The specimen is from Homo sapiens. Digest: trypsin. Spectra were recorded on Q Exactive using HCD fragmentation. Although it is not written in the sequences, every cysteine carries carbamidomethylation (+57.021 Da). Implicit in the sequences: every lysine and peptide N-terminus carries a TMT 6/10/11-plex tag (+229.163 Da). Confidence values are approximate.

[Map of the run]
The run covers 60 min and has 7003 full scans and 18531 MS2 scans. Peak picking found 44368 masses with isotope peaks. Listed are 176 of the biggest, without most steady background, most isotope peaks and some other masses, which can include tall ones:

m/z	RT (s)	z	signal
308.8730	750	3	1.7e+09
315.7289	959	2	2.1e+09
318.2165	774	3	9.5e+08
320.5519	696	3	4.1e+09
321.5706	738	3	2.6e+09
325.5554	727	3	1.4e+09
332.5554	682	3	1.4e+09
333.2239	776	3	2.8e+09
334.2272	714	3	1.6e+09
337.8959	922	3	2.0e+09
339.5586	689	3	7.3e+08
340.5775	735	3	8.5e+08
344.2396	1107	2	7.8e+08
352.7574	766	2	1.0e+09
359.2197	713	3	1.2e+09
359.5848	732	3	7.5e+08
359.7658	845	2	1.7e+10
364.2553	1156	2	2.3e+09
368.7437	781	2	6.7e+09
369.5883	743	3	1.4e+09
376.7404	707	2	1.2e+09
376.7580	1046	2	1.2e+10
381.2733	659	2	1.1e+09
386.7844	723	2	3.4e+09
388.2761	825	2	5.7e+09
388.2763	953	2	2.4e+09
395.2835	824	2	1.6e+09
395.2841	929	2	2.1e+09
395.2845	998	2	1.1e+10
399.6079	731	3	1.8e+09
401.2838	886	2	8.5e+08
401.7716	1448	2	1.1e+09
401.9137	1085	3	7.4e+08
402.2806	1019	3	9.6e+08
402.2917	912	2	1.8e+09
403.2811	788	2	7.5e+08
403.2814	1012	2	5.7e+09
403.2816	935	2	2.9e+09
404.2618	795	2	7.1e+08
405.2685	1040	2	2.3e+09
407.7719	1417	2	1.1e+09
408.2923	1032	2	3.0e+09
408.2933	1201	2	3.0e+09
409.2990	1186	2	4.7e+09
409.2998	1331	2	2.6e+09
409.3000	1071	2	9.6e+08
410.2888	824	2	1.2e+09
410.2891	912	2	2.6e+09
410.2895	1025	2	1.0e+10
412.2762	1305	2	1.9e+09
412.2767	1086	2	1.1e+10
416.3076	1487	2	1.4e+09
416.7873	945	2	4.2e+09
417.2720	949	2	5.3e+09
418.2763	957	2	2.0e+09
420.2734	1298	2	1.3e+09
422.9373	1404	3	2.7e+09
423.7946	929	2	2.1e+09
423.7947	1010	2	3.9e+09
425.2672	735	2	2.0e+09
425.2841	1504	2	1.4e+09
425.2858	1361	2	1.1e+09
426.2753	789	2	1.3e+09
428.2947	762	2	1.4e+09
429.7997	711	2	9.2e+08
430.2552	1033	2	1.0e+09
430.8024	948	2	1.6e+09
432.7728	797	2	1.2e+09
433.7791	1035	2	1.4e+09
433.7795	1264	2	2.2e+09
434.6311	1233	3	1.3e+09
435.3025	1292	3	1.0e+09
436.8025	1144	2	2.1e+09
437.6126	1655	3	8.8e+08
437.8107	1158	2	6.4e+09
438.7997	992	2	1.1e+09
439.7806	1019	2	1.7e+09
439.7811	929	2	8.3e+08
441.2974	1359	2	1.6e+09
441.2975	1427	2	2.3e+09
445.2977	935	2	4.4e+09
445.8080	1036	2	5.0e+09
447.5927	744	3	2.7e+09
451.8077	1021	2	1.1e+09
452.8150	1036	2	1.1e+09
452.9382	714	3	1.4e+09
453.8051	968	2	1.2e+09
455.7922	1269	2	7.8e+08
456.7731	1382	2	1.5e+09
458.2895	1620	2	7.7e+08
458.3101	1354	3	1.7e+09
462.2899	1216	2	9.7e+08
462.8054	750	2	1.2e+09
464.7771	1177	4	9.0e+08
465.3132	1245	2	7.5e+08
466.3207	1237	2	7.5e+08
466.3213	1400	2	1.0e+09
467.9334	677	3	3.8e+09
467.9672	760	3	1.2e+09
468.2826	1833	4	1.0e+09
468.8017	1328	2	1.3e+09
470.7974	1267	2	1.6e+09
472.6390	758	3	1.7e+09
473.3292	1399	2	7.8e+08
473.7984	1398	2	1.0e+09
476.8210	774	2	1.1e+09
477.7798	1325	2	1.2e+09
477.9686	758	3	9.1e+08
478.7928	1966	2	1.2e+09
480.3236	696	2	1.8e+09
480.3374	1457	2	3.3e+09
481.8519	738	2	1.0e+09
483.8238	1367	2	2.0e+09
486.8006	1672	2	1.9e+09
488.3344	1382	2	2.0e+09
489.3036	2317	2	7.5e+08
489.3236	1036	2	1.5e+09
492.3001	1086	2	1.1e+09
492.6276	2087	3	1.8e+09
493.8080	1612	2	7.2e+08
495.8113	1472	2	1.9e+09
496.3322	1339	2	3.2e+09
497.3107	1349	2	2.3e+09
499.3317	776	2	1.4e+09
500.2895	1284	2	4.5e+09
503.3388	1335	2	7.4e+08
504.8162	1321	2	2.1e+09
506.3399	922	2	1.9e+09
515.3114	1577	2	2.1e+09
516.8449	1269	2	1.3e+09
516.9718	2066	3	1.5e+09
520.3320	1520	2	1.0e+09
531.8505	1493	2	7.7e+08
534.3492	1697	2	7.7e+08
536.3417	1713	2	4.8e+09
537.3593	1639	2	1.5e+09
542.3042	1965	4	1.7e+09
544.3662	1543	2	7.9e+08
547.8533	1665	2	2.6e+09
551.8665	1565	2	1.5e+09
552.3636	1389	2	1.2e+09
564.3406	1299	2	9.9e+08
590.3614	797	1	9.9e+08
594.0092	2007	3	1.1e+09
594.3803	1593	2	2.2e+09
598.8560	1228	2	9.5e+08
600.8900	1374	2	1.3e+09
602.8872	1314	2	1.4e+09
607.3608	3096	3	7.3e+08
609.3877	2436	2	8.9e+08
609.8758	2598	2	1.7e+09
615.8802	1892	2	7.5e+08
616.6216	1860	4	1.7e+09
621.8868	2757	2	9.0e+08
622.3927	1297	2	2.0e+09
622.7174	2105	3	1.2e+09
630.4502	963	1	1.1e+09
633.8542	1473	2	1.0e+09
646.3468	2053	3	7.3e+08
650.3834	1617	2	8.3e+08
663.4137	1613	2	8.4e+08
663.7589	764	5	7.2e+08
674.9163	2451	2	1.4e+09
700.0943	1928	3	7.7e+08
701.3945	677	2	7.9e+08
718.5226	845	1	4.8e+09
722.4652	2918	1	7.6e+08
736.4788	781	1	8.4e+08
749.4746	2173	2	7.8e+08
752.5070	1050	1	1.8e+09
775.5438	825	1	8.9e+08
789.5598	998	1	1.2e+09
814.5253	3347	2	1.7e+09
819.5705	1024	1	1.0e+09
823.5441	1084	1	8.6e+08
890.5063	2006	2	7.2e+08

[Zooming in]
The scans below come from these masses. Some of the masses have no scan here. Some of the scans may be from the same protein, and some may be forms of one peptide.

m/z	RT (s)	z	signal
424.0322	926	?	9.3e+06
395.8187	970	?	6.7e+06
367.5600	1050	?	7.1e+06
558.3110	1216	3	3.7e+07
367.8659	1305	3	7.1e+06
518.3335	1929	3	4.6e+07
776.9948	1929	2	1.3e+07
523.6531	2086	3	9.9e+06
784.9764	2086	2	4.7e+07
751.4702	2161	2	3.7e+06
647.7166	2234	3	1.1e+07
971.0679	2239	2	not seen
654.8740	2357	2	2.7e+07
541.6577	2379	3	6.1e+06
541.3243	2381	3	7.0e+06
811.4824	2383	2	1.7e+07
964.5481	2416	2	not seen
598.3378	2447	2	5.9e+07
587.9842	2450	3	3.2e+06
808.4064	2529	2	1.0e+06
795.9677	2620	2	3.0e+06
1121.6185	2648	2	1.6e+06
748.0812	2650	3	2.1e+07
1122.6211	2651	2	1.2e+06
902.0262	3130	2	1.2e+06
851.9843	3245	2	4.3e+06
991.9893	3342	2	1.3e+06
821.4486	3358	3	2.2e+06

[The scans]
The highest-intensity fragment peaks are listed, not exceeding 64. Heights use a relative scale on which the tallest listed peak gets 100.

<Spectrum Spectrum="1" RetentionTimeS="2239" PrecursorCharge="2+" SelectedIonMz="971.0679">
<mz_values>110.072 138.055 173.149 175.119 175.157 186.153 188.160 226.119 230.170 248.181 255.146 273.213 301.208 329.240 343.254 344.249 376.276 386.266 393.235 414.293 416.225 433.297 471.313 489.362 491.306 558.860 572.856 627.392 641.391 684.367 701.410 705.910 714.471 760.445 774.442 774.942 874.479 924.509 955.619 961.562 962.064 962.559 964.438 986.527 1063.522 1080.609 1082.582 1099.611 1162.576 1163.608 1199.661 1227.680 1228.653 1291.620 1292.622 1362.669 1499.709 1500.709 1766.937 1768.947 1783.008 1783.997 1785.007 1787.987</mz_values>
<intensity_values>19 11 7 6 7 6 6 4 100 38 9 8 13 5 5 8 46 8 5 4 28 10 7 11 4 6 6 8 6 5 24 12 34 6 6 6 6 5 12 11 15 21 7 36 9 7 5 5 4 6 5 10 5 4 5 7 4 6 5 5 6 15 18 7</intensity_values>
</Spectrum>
Ions assigned: 376.276 -> y1, 489.362 -> y2, 714.471 -> y4, 955.619 -> y6, 386.266 -> b1, 986.527 -> b6, 1099.611 -> b7, 1227.680 -> b8, 684.367 -> b3-NH3, 1082.582 -> b7-NH3, 774.442 -> b11-H2O++, 962.064 -> precursor-H2O++, 962.559 -> precursor-NH3++, 230.170 -> tag ion, 774.942 -> b11-H2O++ isotope
Top hit: RWEVADLQPQLK
Match confidence: 99%

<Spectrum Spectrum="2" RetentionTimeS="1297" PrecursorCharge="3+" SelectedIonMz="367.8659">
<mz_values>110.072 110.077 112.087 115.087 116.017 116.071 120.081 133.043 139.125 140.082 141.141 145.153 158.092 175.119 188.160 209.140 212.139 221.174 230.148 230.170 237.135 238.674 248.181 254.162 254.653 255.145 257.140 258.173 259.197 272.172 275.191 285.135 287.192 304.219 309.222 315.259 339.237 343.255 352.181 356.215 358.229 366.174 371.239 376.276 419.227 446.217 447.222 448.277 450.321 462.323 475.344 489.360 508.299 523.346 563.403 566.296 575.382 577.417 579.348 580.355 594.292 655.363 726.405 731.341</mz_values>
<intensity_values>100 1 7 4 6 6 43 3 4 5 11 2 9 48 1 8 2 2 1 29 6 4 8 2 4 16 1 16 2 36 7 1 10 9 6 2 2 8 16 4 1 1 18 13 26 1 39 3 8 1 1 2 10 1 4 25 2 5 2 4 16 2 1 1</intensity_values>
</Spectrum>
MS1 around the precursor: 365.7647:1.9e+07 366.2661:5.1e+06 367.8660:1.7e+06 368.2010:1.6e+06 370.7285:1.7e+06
Ions assigned: 175.119 -> y1, 272.172 -> y2, 371.239 -> y3, 508.299 -> y4, 254.653 -> y4++, 655.363 -> y5, 287.192 -> b1, 447.222 -> b2, 594.292 -> b3, 731.341 -> b4, 366.174 -> b4++, 158.092 -> y1-NH3, 254.162 -> y2-H2O, 255.145 -> y2-NH3, 259.197 -> a1, 419.227 -> a2, 566.296 -> a3, 209.140 -> internal HV-CO, 237.135 -> internal HV, 257.140 -> internal FH-CO, 285.135 -> internal FH, 110.072 -> immonium H, 112.087 -> immonium R-NH3, 120.081 -> immonium F, 133.043 -> immonium C(cam), 230.170 -> tag ion
Top hit: GCFHVPR
Match confidence: 99%

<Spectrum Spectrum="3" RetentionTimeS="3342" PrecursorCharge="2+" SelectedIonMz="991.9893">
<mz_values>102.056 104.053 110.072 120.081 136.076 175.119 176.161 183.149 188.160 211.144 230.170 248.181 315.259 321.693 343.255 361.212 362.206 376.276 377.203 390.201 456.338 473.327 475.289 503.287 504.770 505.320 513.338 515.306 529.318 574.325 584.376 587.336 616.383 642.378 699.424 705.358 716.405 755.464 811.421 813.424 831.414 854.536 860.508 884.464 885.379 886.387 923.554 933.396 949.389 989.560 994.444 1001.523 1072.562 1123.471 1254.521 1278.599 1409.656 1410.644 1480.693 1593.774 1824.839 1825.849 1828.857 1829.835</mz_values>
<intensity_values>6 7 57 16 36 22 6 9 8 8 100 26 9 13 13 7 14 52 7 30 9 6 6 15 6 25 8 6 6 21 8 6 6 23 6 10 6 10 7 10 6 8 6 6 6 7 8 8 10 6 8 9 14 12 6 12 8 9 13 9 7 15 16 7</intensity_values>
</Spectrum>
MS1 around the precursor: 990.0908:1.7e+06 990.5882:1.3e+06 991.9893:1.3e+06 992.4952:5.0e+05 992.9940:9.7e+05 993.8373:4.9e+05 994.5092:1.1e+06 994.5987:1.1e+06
Ions assigned: 175.119 -> y1, 616.383 -> y6, 860.508 -> y8, 989.560 -> y9, 1278.599 -> y11, 1409.656 -> y12, 1480.693 -> y13, 1593.774 -> y14, 390.201 -> b1, 503.287 -> b2, 574.325 -> b3, 705.358 -> b4, 994.444 -> b6, 1123.471 -> b7, 1254.521 -> b8, 362.206 -> a1, 475.289 -> a2, 102.056 -> immonium E, 104.053 -> immonium M, 230.170 -> tag ion
Top hit: CLAMCEEMLGALLSR
Match confidence: 99%

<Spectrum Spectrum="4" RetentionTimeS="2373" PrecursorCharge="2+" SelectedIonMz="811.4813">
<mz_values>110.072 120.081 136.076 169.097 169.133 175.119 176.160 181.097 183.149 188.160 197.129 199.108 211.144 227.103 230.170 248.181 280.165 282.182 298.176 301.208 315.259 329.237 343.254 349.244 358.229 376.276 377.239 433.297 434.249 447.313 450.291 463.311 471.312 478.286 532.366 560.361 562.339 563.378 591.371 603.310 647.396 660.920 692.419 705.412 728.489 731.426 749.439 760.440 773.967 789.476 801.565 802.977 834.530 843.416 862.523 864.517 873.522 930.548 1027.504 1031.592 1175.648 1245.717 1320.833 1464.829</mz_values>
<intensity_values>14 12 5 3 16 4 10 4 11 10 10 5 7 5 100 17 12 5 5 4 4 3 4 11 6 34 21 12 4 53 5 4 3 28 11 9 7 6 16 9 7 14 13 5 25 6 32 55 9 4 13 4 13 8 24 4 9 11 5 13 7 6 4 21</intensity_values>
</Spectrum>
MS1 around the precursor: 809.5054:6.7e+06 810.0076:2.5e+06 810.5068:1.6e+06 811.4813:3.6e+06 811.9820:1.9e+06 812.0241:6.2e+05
Ions assigned: 376.276 -> y1, 447.313 -> y2, 562.339 -> y3, 760.440 -> y5, 873.522 -> y6, 930.548 -> y7, 1031.592 -> y8, 1245.717 -> y10, 377.239 -> b1, 478.286 -> b2, 591.371 -> b3, 692.419 -> b4, 749.439 -> b5, 862.523 -> b6, 1175.648 -> b9, 731.426 -> b5-H2O, 349.244 -> a1, 450.291 -> a2, 563.378 -> a3, 834.530 -> a6, 181.097 -> internal PT-H2O, 183.149 -> internal LP-CO, 199.108 -> internal PT, 211.144 -> internal LP, 120.081 -> immonium F, 230.170 -> tag ion
Top hit: FTITGLPTDAK
Match confidence: 99%

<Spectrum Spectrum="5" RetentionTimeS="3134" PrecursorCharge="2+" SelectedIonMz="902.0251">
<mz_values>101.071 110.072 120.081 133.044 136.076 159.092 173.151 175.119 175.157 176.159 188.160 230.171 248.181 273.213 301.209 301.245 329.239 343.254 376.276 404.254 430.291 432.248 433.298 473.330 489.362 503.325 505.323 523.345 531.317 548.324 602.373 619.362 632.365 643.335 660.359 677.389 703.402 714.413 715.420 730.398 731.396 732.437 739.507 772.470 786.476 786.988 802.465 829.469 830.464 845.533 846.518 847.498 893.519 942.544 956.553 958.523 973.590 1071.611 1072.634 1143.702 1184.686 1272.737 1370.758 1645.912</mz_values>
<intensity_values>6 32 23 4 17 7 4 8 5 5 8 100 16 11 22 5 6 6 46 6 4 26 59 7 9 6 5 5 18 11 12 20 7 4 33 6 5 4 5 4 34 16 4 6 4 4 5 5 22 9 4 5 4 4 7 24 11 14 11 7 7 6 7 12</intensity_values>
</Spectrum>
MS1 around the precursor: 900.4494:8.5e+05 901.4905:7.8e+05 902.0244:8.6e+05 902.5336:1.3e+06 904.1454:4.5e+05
Ions assigned: 376.276 -> y1, 433.298 -> y2, 548.324 -> y3, 619.362 -> y4, 845.533 -> y6, 973.590 -> y7, 1143.702 -> y9, 1272.737 -> y10, 301.209 -> b1, 432.248 -> b2, 531.317 -> b3, 660.359 -> b4, 731.396 -> b5, 830.464 -> b6, 958.523 -> b7, 1071.611 -> b8, 1184.686 -> b9, 1370.758 -> b11, 715.420 -> y5-NH3, 273.213 -> a1, 404.254 -> a2, 503.325 -> a3, 632.365 -> a4, 703.402 -> a5, 802.465 -> a6, 893.519 -> precursor-NH3++, 101.071 -> immonium Q, 230.171 -> tag ion
Top hit: AMVEAVQLIADGK
Match confidence: 99%

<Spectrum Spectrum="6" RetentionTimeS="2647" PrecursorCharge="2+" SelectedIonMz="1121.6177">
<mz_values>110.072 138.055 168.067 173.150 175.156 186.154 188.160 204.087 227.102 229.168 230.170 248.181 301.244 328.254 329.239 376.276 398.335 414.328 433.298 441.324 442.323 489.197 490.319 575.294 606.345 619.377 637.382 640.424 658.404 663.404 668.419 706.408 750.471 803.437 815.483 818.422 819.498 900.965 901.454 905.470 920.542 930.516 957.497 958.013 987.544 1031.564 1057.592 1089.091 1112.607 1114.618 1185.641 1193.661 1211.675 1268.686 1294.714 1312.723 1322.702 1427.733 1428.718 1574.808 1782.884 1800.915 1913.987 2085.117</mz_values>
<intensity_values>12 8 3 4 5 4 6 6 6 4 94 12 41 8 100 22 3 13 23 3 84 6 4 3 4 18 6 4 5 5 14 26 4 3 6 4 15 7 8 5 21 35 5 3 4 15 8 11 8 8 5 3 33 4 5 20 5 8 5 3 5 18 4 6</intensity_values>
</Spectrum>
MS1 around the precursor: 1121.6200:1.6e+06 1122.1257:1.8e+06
Ions assigned: 376.276 -> y1, 433.298 -> y2, 619.377 -> y3, 706.408 -> y4, 819.498 -> y5, 920.542 -> y6, 1057.592 -> y7, 1114.618 -> y8, 1211.675 -> y9, 606.345 -> y9++, 1312.723 -> y10, 1427.733 -> y11, 1574.808 -> y12, 1800.915 -> y14, 900.965 -> y14++, 1913.987 -> y15, 957.497 -> y15++, 329.239 -> b1, 442.323 -> b2, 668.419 -> b4, 815.483 -> b5, 930.516 -> b6, 1031.564 -> b7, 1185.641 -> b9, 1322.702 -> b10, 905.470 -> b14++, 1193.661 -> y9-H2O, 1294.714 -> y10-H2O, 1782.884 -> y14-H2O, 803.437 -> b13-H2O++, 301.244 -> a1, 414.328 -> a2, 640.424 -> a4, 1112.607 -> precursor-H2O++, 227.102 -> internal PE, 489.197 -> internal PEFD, 110.072 -> immonium H, 230.170 -> tag ion
Top hit: VLPEFDTPGHTLSWGK
Match confidence: 99%

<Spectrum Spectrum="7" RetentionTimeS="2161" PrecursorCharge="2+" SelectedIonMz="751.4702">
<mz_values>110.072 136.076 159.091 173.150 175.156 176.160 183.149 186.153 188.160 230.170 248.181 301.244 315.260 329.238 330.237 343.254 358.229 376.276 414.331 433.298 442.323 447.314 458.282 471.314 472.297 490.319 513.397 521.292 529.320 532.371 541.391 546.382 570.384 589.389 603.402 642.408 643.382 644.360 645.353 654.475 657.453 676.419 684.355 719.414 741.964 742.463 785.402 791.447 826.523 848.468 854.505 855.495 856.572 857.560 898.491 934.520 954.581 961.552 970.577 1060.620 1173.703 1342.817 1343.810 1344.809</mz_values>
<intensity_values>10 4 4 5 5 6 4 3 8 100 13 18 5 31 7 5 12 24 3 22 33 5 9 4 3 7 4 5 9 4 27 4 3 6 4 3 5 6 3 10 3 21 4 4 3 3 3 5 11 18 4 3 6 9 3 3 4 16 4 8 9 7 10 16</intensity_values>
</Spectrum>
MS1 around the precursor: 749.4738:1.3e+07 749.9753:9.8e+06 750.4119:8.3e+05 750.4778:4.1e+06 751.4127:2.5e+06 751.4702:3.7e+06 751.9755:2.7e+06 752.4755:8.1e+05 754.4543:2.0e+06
Ions assigned: 376.276 -> y1, 433.298 -> y2, 532.371 -> y3, 589.389 -> y4, 676.419 -> y5, 791.447 -> y6, 848.468 -> y7, 961.552 -> y8, 1060.620 -> y9, 1173.703 -> y10, 329.238 -> b1, 442.323 -> b2, 541.391 -> b3, 654.475 -> b4, 826.523 -> b6, 970.577 -> b8, 301.244 -> a1, 414.331 -> a2, 513.397 -> a3, 742.463 -> precursor-H2O++, 230.170 -> tag ion
Top hit: VLVLGDSGVGK
Match confidence: 99%

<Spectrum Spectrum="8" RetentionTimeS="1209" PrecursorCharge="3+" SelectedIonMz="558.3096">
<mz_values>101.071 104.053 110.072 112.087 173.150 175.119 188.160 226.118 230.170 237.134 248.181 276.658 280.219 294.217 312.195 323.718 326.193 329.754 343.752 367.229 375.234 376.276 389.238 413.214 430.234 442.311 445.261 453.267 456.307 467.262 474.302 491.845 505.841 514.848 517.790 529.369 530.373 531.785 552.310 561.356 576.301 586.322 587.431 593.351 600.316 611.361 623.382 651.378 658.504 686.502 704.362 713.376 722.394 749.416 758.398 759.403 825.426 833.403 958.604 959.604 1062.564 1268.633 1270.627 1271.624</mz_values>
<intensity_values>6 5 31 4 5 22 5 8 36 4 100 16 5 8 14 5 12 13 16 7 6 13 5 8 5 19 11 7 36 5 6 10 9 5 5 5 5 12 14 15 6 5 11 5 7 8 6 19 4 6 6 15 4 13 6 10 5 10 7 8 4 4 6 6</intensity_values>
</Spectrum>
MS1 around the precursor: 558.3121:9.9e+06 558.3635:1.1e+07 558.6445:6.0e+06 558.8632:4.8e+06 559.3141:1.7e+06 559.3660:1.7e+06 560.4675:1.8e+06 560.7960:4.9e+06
Ions assigned: no assignments
Top hit: unidentified

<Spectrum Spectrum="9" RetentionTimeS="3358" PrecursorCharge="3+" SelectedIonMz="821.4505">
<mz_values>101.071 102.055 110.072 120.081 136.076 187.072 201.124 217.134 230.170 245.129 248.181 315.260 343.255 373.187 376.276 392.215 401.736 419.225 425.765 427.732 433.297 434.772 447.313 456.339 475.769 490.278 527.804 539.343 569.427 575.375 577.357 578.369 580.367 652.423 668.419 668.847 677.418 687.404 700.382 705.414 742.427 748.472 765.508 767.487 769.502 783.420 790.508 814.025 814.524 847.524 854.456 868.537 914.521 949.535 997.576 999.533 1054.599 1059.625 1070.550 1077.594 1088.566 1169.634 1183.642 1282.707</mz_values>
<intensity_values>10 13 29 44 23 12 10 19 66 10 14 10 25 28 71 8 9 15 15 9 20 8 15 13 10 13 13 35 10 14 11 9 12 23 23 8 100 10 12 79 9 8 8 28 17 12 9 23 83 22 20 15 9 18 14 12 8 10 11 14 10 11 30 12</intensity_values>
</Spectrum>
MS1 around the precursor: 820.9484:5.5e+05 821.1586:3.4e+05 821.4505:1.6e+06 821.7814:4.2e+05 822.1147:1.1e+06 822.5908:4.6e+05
Ions assigned: 376.276 -> y1, 447.313 -> y2, 575.375 -> y3, 742.427 -> b5, 999.533 -> b7, 1169.634 -> b9, 854.456 -> b6-NH3, 101.071 -> immonium Q, 102.055 -> immonium E, 230.170 -> tag ion
Top hit: VGELNEQLGMLMETIQAK
Match confidence: 90%

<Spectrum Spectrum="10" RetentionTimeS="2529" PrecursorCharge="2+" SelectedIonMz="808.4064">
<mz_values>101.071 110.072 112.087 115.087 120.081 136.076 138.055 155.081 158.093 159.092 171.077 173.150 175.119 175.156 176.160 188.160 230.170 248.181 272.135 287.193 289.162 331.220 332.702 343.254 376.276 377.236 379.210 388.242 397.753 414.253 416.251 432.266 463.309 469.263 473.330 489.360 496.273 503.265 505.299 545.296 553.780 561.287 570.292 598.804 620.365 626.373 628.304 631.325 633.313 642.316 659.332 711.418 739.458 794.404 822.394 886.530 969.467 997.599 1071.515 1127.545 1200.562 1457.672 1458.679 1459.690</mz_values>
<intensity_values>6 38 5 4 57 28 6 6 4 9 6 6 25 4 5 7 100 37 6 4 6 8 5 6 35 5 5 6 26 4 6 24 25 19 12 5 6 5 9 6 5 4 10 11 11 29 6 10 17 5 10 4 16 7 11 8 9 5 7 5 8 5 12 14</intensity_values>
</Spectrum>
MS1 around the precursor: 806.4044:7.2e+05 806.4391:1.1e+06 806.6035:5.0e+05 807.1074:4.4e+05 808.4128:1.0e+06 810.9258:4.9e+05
Ions assigned: 175.119 -> y1, 289.162 -> y2, 794.404 -> y7, 1071.515 -> y9, 1200.562 -> y10, 416.251 -> b1, 545.296 -> b2, 659.332 -> b3, 822.394 -> b4, 969.467 -> b5, 1127.545 -> b7, 158.093 -> y1-NH3, 272.135 -> y2-NH3, 642.316 -> b3-NH3, 112.087 -> immonium R-NH3, 120.081 -> immonium F, 136.076 -> immonium Y, 159.092 -> immonium W, 230.170 -> tag ion
Top hit: WENYFASTVNR
Match confidence: 99%

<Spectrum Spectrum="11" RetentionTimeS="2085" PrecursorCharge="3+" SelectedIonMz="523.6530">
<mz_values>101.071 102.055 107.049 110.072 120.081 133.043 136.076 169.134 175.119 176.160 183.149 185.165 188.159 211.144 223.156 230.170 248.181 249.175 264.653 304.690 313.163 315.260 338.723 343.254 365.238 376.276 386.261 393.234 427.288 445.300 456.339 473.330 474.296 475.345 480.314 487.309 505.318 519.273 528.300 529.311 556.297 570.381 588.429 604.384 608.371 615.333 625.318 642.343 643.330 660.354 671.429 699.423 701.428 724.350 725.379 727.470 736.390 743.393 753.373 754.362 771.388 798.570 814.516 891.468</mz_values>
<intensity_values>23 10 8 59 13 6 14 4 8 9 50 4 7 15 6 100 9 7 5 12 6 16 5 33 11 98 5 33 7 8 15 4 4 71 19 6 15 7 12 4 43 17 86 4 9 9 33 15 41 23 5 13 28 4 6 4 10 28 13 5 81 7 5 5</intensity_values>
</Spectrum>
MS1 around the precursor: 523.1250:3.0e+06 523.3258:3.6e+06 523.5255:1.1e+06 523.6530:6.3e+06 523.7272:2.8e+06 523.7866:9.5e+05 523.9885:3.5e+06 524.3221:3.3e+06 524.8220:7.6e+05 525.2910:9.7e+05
Ions assigned: 376.276 -> y1, 475.345 -> y2, 588.429 -> y3, 798.570 -> y5, 393.234 -> b1, 556.297 -> b2, 643.330 -> b3, 771.388 -> b4, 625.318 -> b3-H2O, 753.373 -> b4-H2O, 754.362 -> b4-NH3, 365.238 -> a1, 528.300 -> a2, 615.333 -> a3, 743.393 -> a4, 183.149 -> internal PI-CO, 211.144 -> internal PI, 101.071 -> immonium Q, 136.076 -> immonium Y, 230.170 -> tag ion
Top hit: YYSQPILVK
Match confidence: 99%

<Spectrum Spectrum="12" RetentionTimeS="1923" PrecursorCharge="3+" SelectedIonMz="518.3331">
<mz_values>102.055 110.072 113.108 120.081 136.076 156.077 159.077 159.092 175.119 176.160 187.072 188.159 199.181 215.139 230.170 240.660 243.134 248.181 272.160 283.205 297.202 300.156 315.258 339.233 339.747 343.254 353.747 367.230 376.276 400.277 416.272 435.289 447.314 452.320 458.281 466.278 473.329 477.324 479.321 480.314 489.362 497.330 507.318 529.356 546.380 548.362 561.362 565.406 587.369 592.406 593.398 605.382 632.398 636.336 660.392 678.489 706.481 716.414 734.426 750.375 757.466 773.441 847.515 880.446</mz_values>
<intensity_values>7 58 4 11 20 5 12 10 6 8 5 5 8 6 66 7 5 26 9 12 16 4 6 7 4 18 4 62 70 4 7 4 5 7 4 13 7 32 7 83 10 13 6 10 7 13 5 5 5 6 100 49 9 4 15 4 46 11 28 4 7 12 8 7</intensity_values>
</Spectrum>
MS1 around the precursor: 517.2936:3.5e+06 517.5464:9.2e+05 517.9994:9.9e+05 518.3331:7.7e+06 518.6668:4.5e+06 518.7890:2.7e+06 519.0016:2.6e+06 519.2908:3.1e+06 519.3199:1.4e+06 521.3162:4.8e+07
Ions assigned: 376.276 -> y1, 477.324 -> y2, 548.362 -> y3, 605.382 -> y4, 734.426 -> y5, 847.515 -> y6, 367.230 -> b1, 480.314 -> b2, 240.660 -> b2++, 593.398 -> b3, 297.202 -> b3++, 706.481 -> b4, 353.747 -> b4++, 587.369 -> y4-H2O, 716.414 -> y5-H2O, 339.233 -> a1, 452.320 -> a2, 565.406 -> a3, 678.489 -> a4, 159.077 -> internal EG-CO, 187.072 -> internal EG, 215.139 -> internal IE-CO, 243.134 -> internal IE, 300.156 -> internal IEG, 102.055 -> immonium E, 110.072 -> immonium H, 230.170 -> tag ion
Top hit: HILIIEGATK
Match confidence: 99%

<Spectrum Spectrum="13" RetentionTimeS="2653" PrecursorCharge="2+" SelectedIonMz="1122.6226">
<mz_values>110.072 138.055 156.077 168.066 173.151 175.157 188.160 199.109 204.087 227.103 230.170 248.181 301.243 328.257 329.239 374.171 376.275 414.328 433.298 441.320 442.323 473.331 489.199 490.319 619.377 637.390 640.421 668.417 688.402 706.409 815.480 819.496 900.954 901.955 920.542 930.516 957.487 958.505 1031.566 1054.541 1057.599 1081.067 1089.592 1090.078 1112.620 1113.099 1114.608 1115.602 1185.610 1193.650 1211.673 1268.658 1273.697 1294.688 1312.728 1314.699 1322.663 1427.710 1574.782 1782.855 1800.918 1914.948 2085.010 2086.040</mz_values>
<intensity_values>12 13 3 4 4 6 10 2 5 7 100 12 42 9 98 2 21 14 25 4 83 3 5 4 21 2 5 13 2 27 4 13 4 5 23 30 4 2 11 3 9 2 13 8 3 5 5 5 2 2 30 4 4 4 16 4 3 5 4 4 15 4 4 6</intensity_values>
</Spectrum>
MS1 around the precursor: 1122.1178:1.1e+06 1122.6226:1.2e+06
Ions assigned: 376.275 -> y1, 433.298 -> y2, 619.377 -> y3, 706.409 -> y4, 819.496 -> y5, 920.542 -> y6, 1057.599 -> y7, 1114.608 -> y8, 1211.673 -> y9, 1312.728 -> y10, 1800.918 -> y14, 900.954 -> y14++, 329.239 -> b1, 442.323 -> b2, 668.417 -> b4, 815.480 -> b5, 930.516 -> b6, 1031.566 -> b7, 688.402 -> y4-H2O, 1193.650 -> y9-H2O, 301.243 -> a1, 414.328 -> a2, 640.421 -> a4, 1112.620 -> precursor-H2O++, 1113.099 -> precursor-NH3++, 199.109 -> internal TP, 227.103 -> internal PE, 374.171 -> internal PEF, 489.199 -> internal PEFD, 110.072 -> immonium H, 230.170 -> tag ion, 1115.602 -> y8 isotope
Top hit: VLPEFDTPGHTLSWGK picked at isotope +2
Match confidence: 99%

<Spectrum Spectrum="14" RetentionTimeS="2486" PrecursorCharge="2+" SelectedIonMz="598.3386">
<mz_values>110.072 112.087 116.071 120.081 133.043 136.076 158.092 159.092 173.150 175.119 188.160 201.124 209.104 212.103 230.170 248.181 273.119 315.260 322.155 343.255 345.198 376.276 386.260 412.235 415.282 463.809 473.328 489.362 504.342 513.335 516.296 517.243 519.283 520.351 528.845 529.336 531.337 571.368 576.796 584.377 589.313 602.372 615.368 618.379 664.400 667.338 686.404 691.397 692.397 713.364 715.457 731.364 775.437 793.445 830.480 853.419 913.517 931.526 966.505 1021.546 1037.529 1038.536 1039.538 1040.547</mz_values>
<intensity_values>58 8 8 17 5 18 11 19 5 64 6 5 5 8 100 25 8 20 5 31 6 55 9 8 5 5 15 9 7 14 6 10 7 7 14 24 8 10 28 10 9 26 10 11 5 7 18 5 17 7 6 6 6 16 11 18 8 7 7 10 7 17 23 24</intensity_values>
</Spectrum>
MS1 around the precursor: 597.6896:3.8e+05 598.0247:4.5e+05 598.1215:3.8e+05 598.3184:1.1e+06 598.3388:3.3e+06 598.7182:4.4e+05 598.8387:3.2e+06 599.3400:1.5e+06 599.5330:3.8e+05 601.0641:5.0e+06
Ions assigned: 175.119 -> y1, 667.338 -> y5, 853.419 -> y6, 343.255 -> b1, 529.336 -> b2, 692.397 -> b3, 793.445 -> b4, 158.092 -> y1-NH3, 273.119 -> y2-NH3, 775.437 -> b4-H2O, 315.260 -> a1, 664.400 -> a3, 112.087 -> immonium R-NH3, 136.076 -> immonium Y, 159.092 -> immonium W, 230.170 -> tag ion
Top hit: LWYTLDR
Match confidence: 98%

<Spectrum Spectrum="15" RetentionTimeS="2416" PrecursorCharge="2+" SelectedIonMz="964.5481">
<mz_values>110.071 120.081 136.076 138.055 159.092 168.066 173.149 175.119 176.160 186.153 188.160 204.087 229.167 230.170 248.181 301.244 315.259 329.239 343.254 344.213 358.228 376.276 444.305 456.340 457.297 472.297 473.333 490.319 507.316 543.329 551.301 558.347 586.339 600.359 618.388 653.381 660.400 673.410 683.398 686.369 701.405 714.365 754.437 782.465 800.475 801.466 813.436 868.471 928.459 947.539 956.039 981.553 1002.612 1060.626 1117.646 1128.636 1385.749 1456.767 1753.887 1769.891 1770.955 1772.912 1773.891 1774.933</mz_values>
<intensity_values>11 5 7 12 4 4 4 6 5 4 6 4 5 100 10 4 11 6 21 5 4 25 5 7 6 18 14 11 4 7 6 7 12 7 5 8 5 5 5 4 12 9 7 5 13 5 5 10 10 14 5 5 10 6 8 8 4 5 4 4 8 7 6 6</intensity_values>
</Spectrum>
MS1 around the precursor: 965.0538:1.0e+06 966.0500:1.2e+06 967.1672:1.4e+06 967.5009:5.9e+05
Ions assigned: 376.276 -> y1, 490.319 -> y2, 653.381 -> y3, 754.437 -> y4, 868.471 -> y5, 981.553 -> y6, 1128.636 -> y7, 1385.749 -> y10, 343.254 -> b1, 472.297 -> b2, 543.329 -> b3, 600.359 -> b4, 701.405 -> b5, 800.475 -> b6, 947.539 -> b7, 1060.626 -> b8, 683.398 -> b5-H2O, 782.465 -> b6-H2O, 315.259 -> a1, 444.305 -> a2, 673.410 -> a5, 956.039 -> precursor-NH3++, 120.081 -> immonium F, 136.076 -> immonium Y, 230.170 -> tag ion
Top hit: LEAGTVFINTYNK
Match confidence: 99%

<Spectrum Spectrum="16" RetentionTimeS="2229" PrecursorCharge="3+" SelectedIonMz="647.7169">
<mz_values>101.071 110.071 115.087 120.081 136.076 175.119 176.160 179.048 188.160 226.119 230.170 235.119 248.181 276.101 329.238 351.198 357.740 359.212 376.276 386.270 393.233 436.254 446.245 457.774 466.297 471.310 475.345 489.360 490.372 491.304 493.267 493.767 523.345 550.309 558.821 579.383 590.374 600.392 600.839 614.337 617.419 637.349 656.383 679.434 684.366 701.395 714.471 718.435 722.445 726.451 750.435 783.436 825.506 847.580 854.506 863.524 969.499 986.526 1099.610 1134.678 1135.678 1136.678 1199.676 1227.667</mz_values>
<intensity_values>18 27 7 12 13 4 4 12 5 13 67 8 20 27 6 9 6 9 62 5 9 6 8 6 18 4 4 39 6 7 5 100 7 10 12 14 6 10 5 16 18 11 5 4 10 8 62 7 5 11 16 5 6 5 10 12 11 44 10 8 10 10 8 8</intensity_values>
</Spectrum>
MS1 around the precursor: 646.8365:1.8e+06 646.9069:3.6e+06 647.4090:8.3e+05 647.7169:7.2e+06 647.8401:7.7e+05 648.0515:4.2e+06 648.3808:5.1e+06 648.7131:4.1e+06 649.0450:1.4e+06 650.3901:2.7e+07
Same neutral mass as scan 1, in a different charge state and at about the same time. Recurring here: scan 1's b1, b6, b7, b8, y1, y2 and y4.
Ions assigned: 376.276 -> y1, 489.360 -> y2, 617.419 -> y3, 714.471 -> y4, 357.740 -> y4++, 386.270 -> b1, 701.395 -> b3, 351.198 -> b3++, 436.254 -> b5++, 986.526 -> b6, 493.767 -> b6++, 1099.610 -> b7, 550.309 -> b7++, 1227.667 -> b8, 614.337 -> b8++, 783.436 -> b11++, 600.392 -> y3-NH3, 825.506 -> y5-NH3, 684.366 -> b3-NH3, 969.499 -> b6-NH3, 1199.676 -> a8, 226.119 -> internal QP, 101.071 -> immonium Q, 230.170 -> tag ion
Top hit: RWEVADLQPQLK
Match confidence: 99%

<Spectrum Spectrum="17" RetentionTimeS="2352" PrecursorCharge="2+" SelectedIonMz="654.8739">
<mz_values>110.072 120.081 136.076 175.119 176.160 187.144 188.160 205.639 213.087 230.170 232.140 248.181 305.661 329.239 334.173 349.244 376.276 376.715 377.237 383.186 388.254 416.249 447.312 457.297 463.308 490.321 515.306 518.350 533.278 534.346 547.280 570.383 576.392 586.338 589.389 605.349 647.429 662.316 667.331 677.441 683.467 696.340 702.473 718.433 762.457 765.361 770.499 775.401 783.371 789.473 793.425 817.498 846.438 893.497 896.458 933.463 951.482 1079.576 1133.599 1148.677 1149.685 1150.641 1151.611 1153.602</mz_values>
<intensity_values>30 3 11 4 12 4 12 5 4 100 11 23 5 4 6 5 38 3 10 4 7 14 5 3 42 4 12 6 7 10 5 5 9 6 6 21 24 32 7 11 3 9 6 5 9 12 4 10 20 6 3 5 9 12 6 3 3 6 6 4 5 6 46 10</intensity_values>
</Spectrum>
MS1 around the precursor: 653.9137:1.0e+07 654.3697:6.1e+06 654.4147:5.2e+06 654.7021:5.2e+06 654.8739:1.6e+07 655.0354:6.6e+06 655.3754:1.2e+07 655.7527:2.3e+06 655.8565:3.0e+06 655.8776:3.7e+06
Ions assigned: 376.276 -> y1, 463.308 -> y2, 534.346 -> y3, 647.429 -> y4, 762.457 -> y5, 893.497 -> y6, 416.249 -> b1, 662.316 -> b3, 775.401 -> b4, 846.438 -> b5, 933.463 -> b6, 388.254 -> a1, 230.170 -> tag ion
Top hit: WMDLASK
Match confidence: 99%
Likely also present: FIDIAAAK [z=2] - 447.312 -> y2, 490.321 -> b2, 518.350 -> y3, 589.389 -> y4, 605.349 -> b3, 702.473 -> y5, 718.433 -> b4, 789.473 -> b5, 817.498 -> y6

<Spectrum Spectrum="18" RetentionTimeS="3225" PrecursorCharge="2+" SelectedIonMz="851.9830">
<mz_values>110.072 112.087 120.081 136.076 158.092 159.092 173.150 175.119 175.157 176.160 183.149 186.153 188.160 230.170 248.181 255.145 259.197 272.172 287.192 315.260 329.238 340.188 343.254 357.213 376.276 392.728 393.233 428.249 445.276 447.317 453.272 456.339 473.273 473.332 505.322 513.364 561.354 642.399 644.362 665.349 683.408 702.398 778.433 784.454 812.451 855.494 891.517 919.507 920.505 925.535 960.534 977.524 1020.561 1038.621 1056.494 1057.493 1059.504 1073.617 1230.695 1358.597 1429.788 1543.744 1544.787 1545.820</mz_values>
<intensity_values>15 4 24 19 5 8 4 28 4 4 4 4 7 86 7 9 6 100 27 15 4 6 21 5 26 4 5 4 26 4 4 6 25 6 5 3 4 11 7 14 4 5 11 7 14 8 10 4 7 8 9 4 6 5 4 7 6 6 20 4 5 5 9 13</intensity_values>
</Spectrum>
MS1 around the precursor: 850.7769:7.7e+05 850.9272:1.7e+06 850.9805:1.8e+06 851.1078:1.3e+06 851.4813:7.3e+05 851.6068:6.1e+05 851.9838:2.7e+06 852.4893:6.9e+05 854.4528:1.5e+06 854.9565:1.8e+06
Ions assigned: 376.276 -> y1, 505.322 -> y2, 665.349 -> y3, 778.433 -> y4, 891.517 -> y5, 1020.561 -> y6, 1230.695 -> y8, 287.192 -> b1, 473.273 -> b2, 683.408 -> b4, 812.451 -> b5, 925.535 -> b6, 1038.621 -> b7, 259.197 -> a1, 445.276 -> a2, 784.454 -> a5, 340.188 -> internal PLE, 453.272 -> internal PLEL, 159.092 -> immonium W, 230.170 -> tag ion
Top hit: GWPLELLCEK
Match confidence: 95%

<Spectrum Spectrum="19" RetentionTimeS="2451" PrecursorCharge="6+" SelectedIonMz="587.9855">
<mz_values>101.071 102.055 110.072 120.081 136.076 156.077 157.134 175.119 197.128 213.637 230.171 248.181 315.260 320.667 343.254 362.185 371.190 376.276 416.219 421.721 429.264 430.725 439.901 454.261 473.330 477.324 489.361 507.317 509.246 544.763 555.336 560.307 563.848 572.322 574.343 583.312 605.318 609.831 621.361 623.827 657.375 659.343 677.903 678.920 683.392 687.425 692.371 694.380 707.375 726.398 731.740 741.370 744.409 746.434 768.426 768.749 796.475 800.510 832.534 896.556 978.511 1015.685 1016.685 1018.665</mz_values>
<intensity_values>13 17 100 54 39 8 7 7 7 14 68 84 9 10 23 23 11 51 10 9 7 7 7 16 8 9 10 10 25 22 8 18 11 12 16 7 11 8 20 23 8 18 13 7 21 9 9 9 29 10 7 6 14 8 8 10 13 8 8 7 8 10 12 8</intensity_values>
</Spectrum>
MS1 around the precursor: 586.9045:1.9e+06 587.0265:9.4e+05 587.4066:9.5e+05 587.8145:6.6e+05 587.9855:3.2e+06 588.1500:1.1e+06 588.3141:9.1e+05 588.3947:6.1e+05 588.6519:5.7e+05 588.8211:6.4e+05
Ions assigned: no assignments
Top hit: unknown

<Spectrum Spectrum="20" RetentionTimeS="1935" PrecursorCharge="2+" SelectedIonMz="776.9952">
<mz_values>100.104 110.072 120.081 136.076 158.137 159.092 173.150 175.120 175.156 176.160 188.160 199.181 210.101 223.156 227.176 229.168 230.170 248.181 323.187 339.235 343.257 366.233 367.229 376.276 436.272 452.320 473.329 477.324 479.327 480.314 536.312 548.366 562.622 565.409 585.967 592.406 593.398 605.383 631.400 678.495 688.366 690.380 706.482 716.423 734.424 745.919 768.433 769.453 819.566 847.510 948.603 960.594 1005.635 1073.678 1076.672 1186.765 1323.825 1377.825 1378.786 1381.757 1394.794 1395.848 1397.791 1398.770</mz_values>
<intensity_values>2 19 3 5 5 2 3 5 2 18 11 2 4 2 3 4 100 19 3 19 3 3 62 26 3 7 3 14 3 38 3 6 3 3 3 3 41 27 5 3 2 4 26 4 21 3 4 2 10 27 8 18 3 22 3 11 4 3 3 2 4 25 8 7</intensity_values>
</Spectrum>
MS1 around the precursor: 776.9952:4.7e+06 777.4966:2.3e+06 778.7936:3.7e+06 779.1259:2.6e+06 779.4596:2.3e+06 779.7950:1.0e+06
The same neutral mass as scan 12, in a different charge state and at about the same time. Recurring here: that scan's b3, b4, y1, y2, y3, y4, y5 and y6.
Ions assigned: 376.276 -> y1, 477.324 -> y2, 548.366 -> y3, 605.383 -> y4, 734.424 -> y5, 847.510 -> y6, 960.594 -> y7, 1073.678 -> y8, 1186.765 -> y9, 367.229 -> b1, 480.314 -> b2, 593.398 -> b3, 706.482 -> b4, 819.566 -> b5, 948.603 -> b6, 1005.635 -> b7, 1076.672 -> b8, 339.235 -> a1, 452.320 -> a2, 199.181 -> internal IL-CO, 227.176 -> internal IL, 110.072 -> immonium H, 230.170 -> tag ion
Top hit: HILIIEGATK
Match confidence: 99%

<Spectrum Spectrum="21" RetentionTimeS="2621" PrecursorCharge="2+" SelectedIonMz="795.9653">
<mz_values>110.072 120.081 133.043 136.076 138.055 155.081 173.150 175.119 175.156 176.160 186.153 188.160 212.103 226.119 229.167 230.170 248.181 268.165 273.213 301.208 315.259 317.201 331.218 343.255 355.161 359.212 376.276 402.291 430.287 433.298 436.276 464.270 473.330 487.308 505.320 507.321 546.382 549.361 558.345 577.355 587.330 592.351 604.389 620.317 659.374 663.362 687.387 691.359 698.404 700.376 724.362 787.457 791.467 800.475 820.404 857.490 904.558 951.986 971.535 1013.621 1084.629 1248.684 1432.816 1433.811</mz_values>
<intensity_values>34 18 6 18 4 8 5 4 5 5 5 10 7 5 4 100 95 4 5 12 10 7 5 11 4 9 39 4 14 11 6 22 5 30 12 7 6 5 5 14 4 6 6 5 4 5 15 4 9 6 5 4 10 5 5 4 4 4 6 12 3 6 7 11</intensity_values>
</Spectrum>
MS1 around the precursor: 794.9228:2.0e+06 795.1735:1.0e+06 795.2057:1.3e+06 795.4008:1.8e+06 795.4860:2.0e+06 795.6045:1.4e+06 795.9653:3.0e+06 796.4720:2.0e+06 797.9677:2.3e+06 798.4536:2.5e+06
Ions assigned: 376.276 -> y1, 507.321 -> y2, 791.467 -> y5, 904.558 -> y6, 1248.684 -> y9, 343.255 -> b1, 430.287 -> b2, 558.345 -> b3, 687.387 -> b4, 800.475 -> b5, 857.490 -> b6, 971.535 -> b7, 1084.629 -> b8, 315.259 -> a1, 402.291 -> a2, 787.457 -> precursor-NH3++, 230.170 -> tag ion
Top hit: ISQEIGNLMK
Match confidence: 99%

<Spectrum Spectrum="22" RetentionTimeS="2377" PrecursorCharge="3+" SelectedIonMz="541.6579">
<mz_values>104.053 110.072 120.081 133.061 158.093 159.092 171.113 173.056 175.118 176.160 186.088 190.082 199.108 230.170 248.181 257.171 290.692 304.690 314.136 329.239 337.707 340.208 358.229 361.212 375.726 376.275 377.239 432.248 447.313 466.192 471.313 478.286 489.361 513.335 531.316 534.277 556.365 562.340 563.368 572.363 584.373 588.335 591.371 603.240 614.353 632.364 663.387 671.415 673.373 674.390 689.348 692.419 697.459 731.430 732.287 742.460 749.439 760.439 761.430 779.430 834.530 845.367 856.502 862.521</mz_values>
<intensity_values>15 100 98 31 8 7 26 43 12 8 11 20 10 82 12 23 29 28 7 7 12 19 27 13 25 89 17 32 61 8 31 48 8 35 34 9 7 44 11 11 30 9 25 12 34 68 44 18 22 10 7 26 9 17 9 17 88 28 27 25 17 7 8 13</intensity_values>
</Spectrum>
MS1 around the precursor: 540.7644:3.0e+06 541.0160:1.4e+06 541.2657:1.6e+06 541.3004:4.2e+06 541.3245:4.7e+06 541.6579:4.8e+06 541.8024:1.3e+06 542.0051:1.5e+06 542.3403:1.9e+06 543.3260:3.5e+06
Ions assigned: 376.275 -> y1, 447.313 -> y2, 562.340 -> y3, 663.387 -> y4, 760.439 -> y5, 377.239 -> b1, 478.286 -> b2, 591.371 -> b3, 692.419 -> b4, 749.439 -> b5, 862.521 -> b6, 856.502 -> y6-NH3, 731.430 -> b5-H2O, 834.530 -> a6, 314.136 -> internal PTD, 120.081 -> immonium F, 230.170 -> tag ion
Top hit: FTITGLPTDAK picked at isotope +1
Match confidence: 99%

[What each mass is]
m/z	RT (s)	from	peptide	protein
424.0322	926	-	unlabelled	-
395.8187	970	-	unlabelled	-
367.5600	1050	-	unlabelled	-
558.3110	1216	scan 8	unlabelled	-
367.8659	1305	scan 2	GCFHVPR	RENBP
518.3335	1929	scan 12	HILIIEGATK	MYBPC1
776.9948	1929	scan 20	HILIIEGATK	MYBPC1
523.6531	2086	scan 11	YYSQPILVK	MYBPC1
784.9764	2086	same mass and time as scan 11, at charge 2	YYSQPILVK	MYBPC1
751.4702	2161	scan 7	VLVLGDSGVGK	RABL3
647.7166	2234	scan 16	RWEVADLQPQLK	UQCRC2
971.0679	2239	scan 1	RWEVADLQPQLK	UQCRC2
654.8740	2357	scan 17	WMDLASK	MYBPC1
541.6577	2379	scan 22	FTITGLPTDAK picked at isotope +1	MYBPC1
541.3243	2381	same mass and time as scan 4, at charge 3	FTITGLPTDAK	MYBPC1
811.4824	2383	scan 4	FTITGLPTDAK	MYBPC1
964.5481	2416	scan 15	LEAGTVFINTYNK	ALDH1L2
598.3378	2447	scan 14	LWYTLDR	CYB5R3 (or a close relative)
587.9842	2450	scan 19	unlabelled	-
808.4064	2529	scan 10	WENYFASTVNR	TBC1D2B
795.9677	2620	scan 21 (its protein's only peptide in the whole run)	ISQEIGNLMK	P3H1 (rests on one peptide)
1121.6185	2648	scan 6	VLPEFDTPGHTLSWGK	HEXB
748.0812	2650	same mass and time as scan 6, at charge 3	VLPEFDTPGHTLSWGK	HEXB
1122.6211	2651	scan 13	VLPEFDTPGHTLSWGK picked at isotope +2	HEXB
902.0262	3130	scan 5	AMVEAVQLIADGK	ALDH1L2
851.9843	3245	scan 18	GWPLELLCEK	ILF3 (or a close relative)
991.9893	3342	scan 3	CLAMCEEMLGALLSR	RENBP
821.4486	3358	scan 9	VGELNEQLGMLMETIQAK	TBC1D2B

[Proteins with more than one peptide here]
- Scans 2 and 3: 2 peptides of N-acylglucosamine 2-epimerase (RENBP, P51606). These scans cover residues 389-410 of its 427 residues.
- Scans 4, 11, 12, 17, 20 and 22: 4 peptides of Myosin-binding protein C, slow-type (MYBPC1, Q00872). These scans cover residues 99-105, 398-407, 795-805 and 823-831 of its 1141 residues.
- Scans 5 and 15: 2 peptides of Mitochondrial 10-formyltetrahydrofolate dehydrogenase (ALDH1L2, Q3SY69). These scans cover residues 197-209 and 874-886 of its 923 residues.
- Scans 9 and 10: 2 peptides of TBC1 domain family member 2B (TBC1D2B, Q9UPU7). These scans cover residues 433-450 and 637-647 of its 963 residues.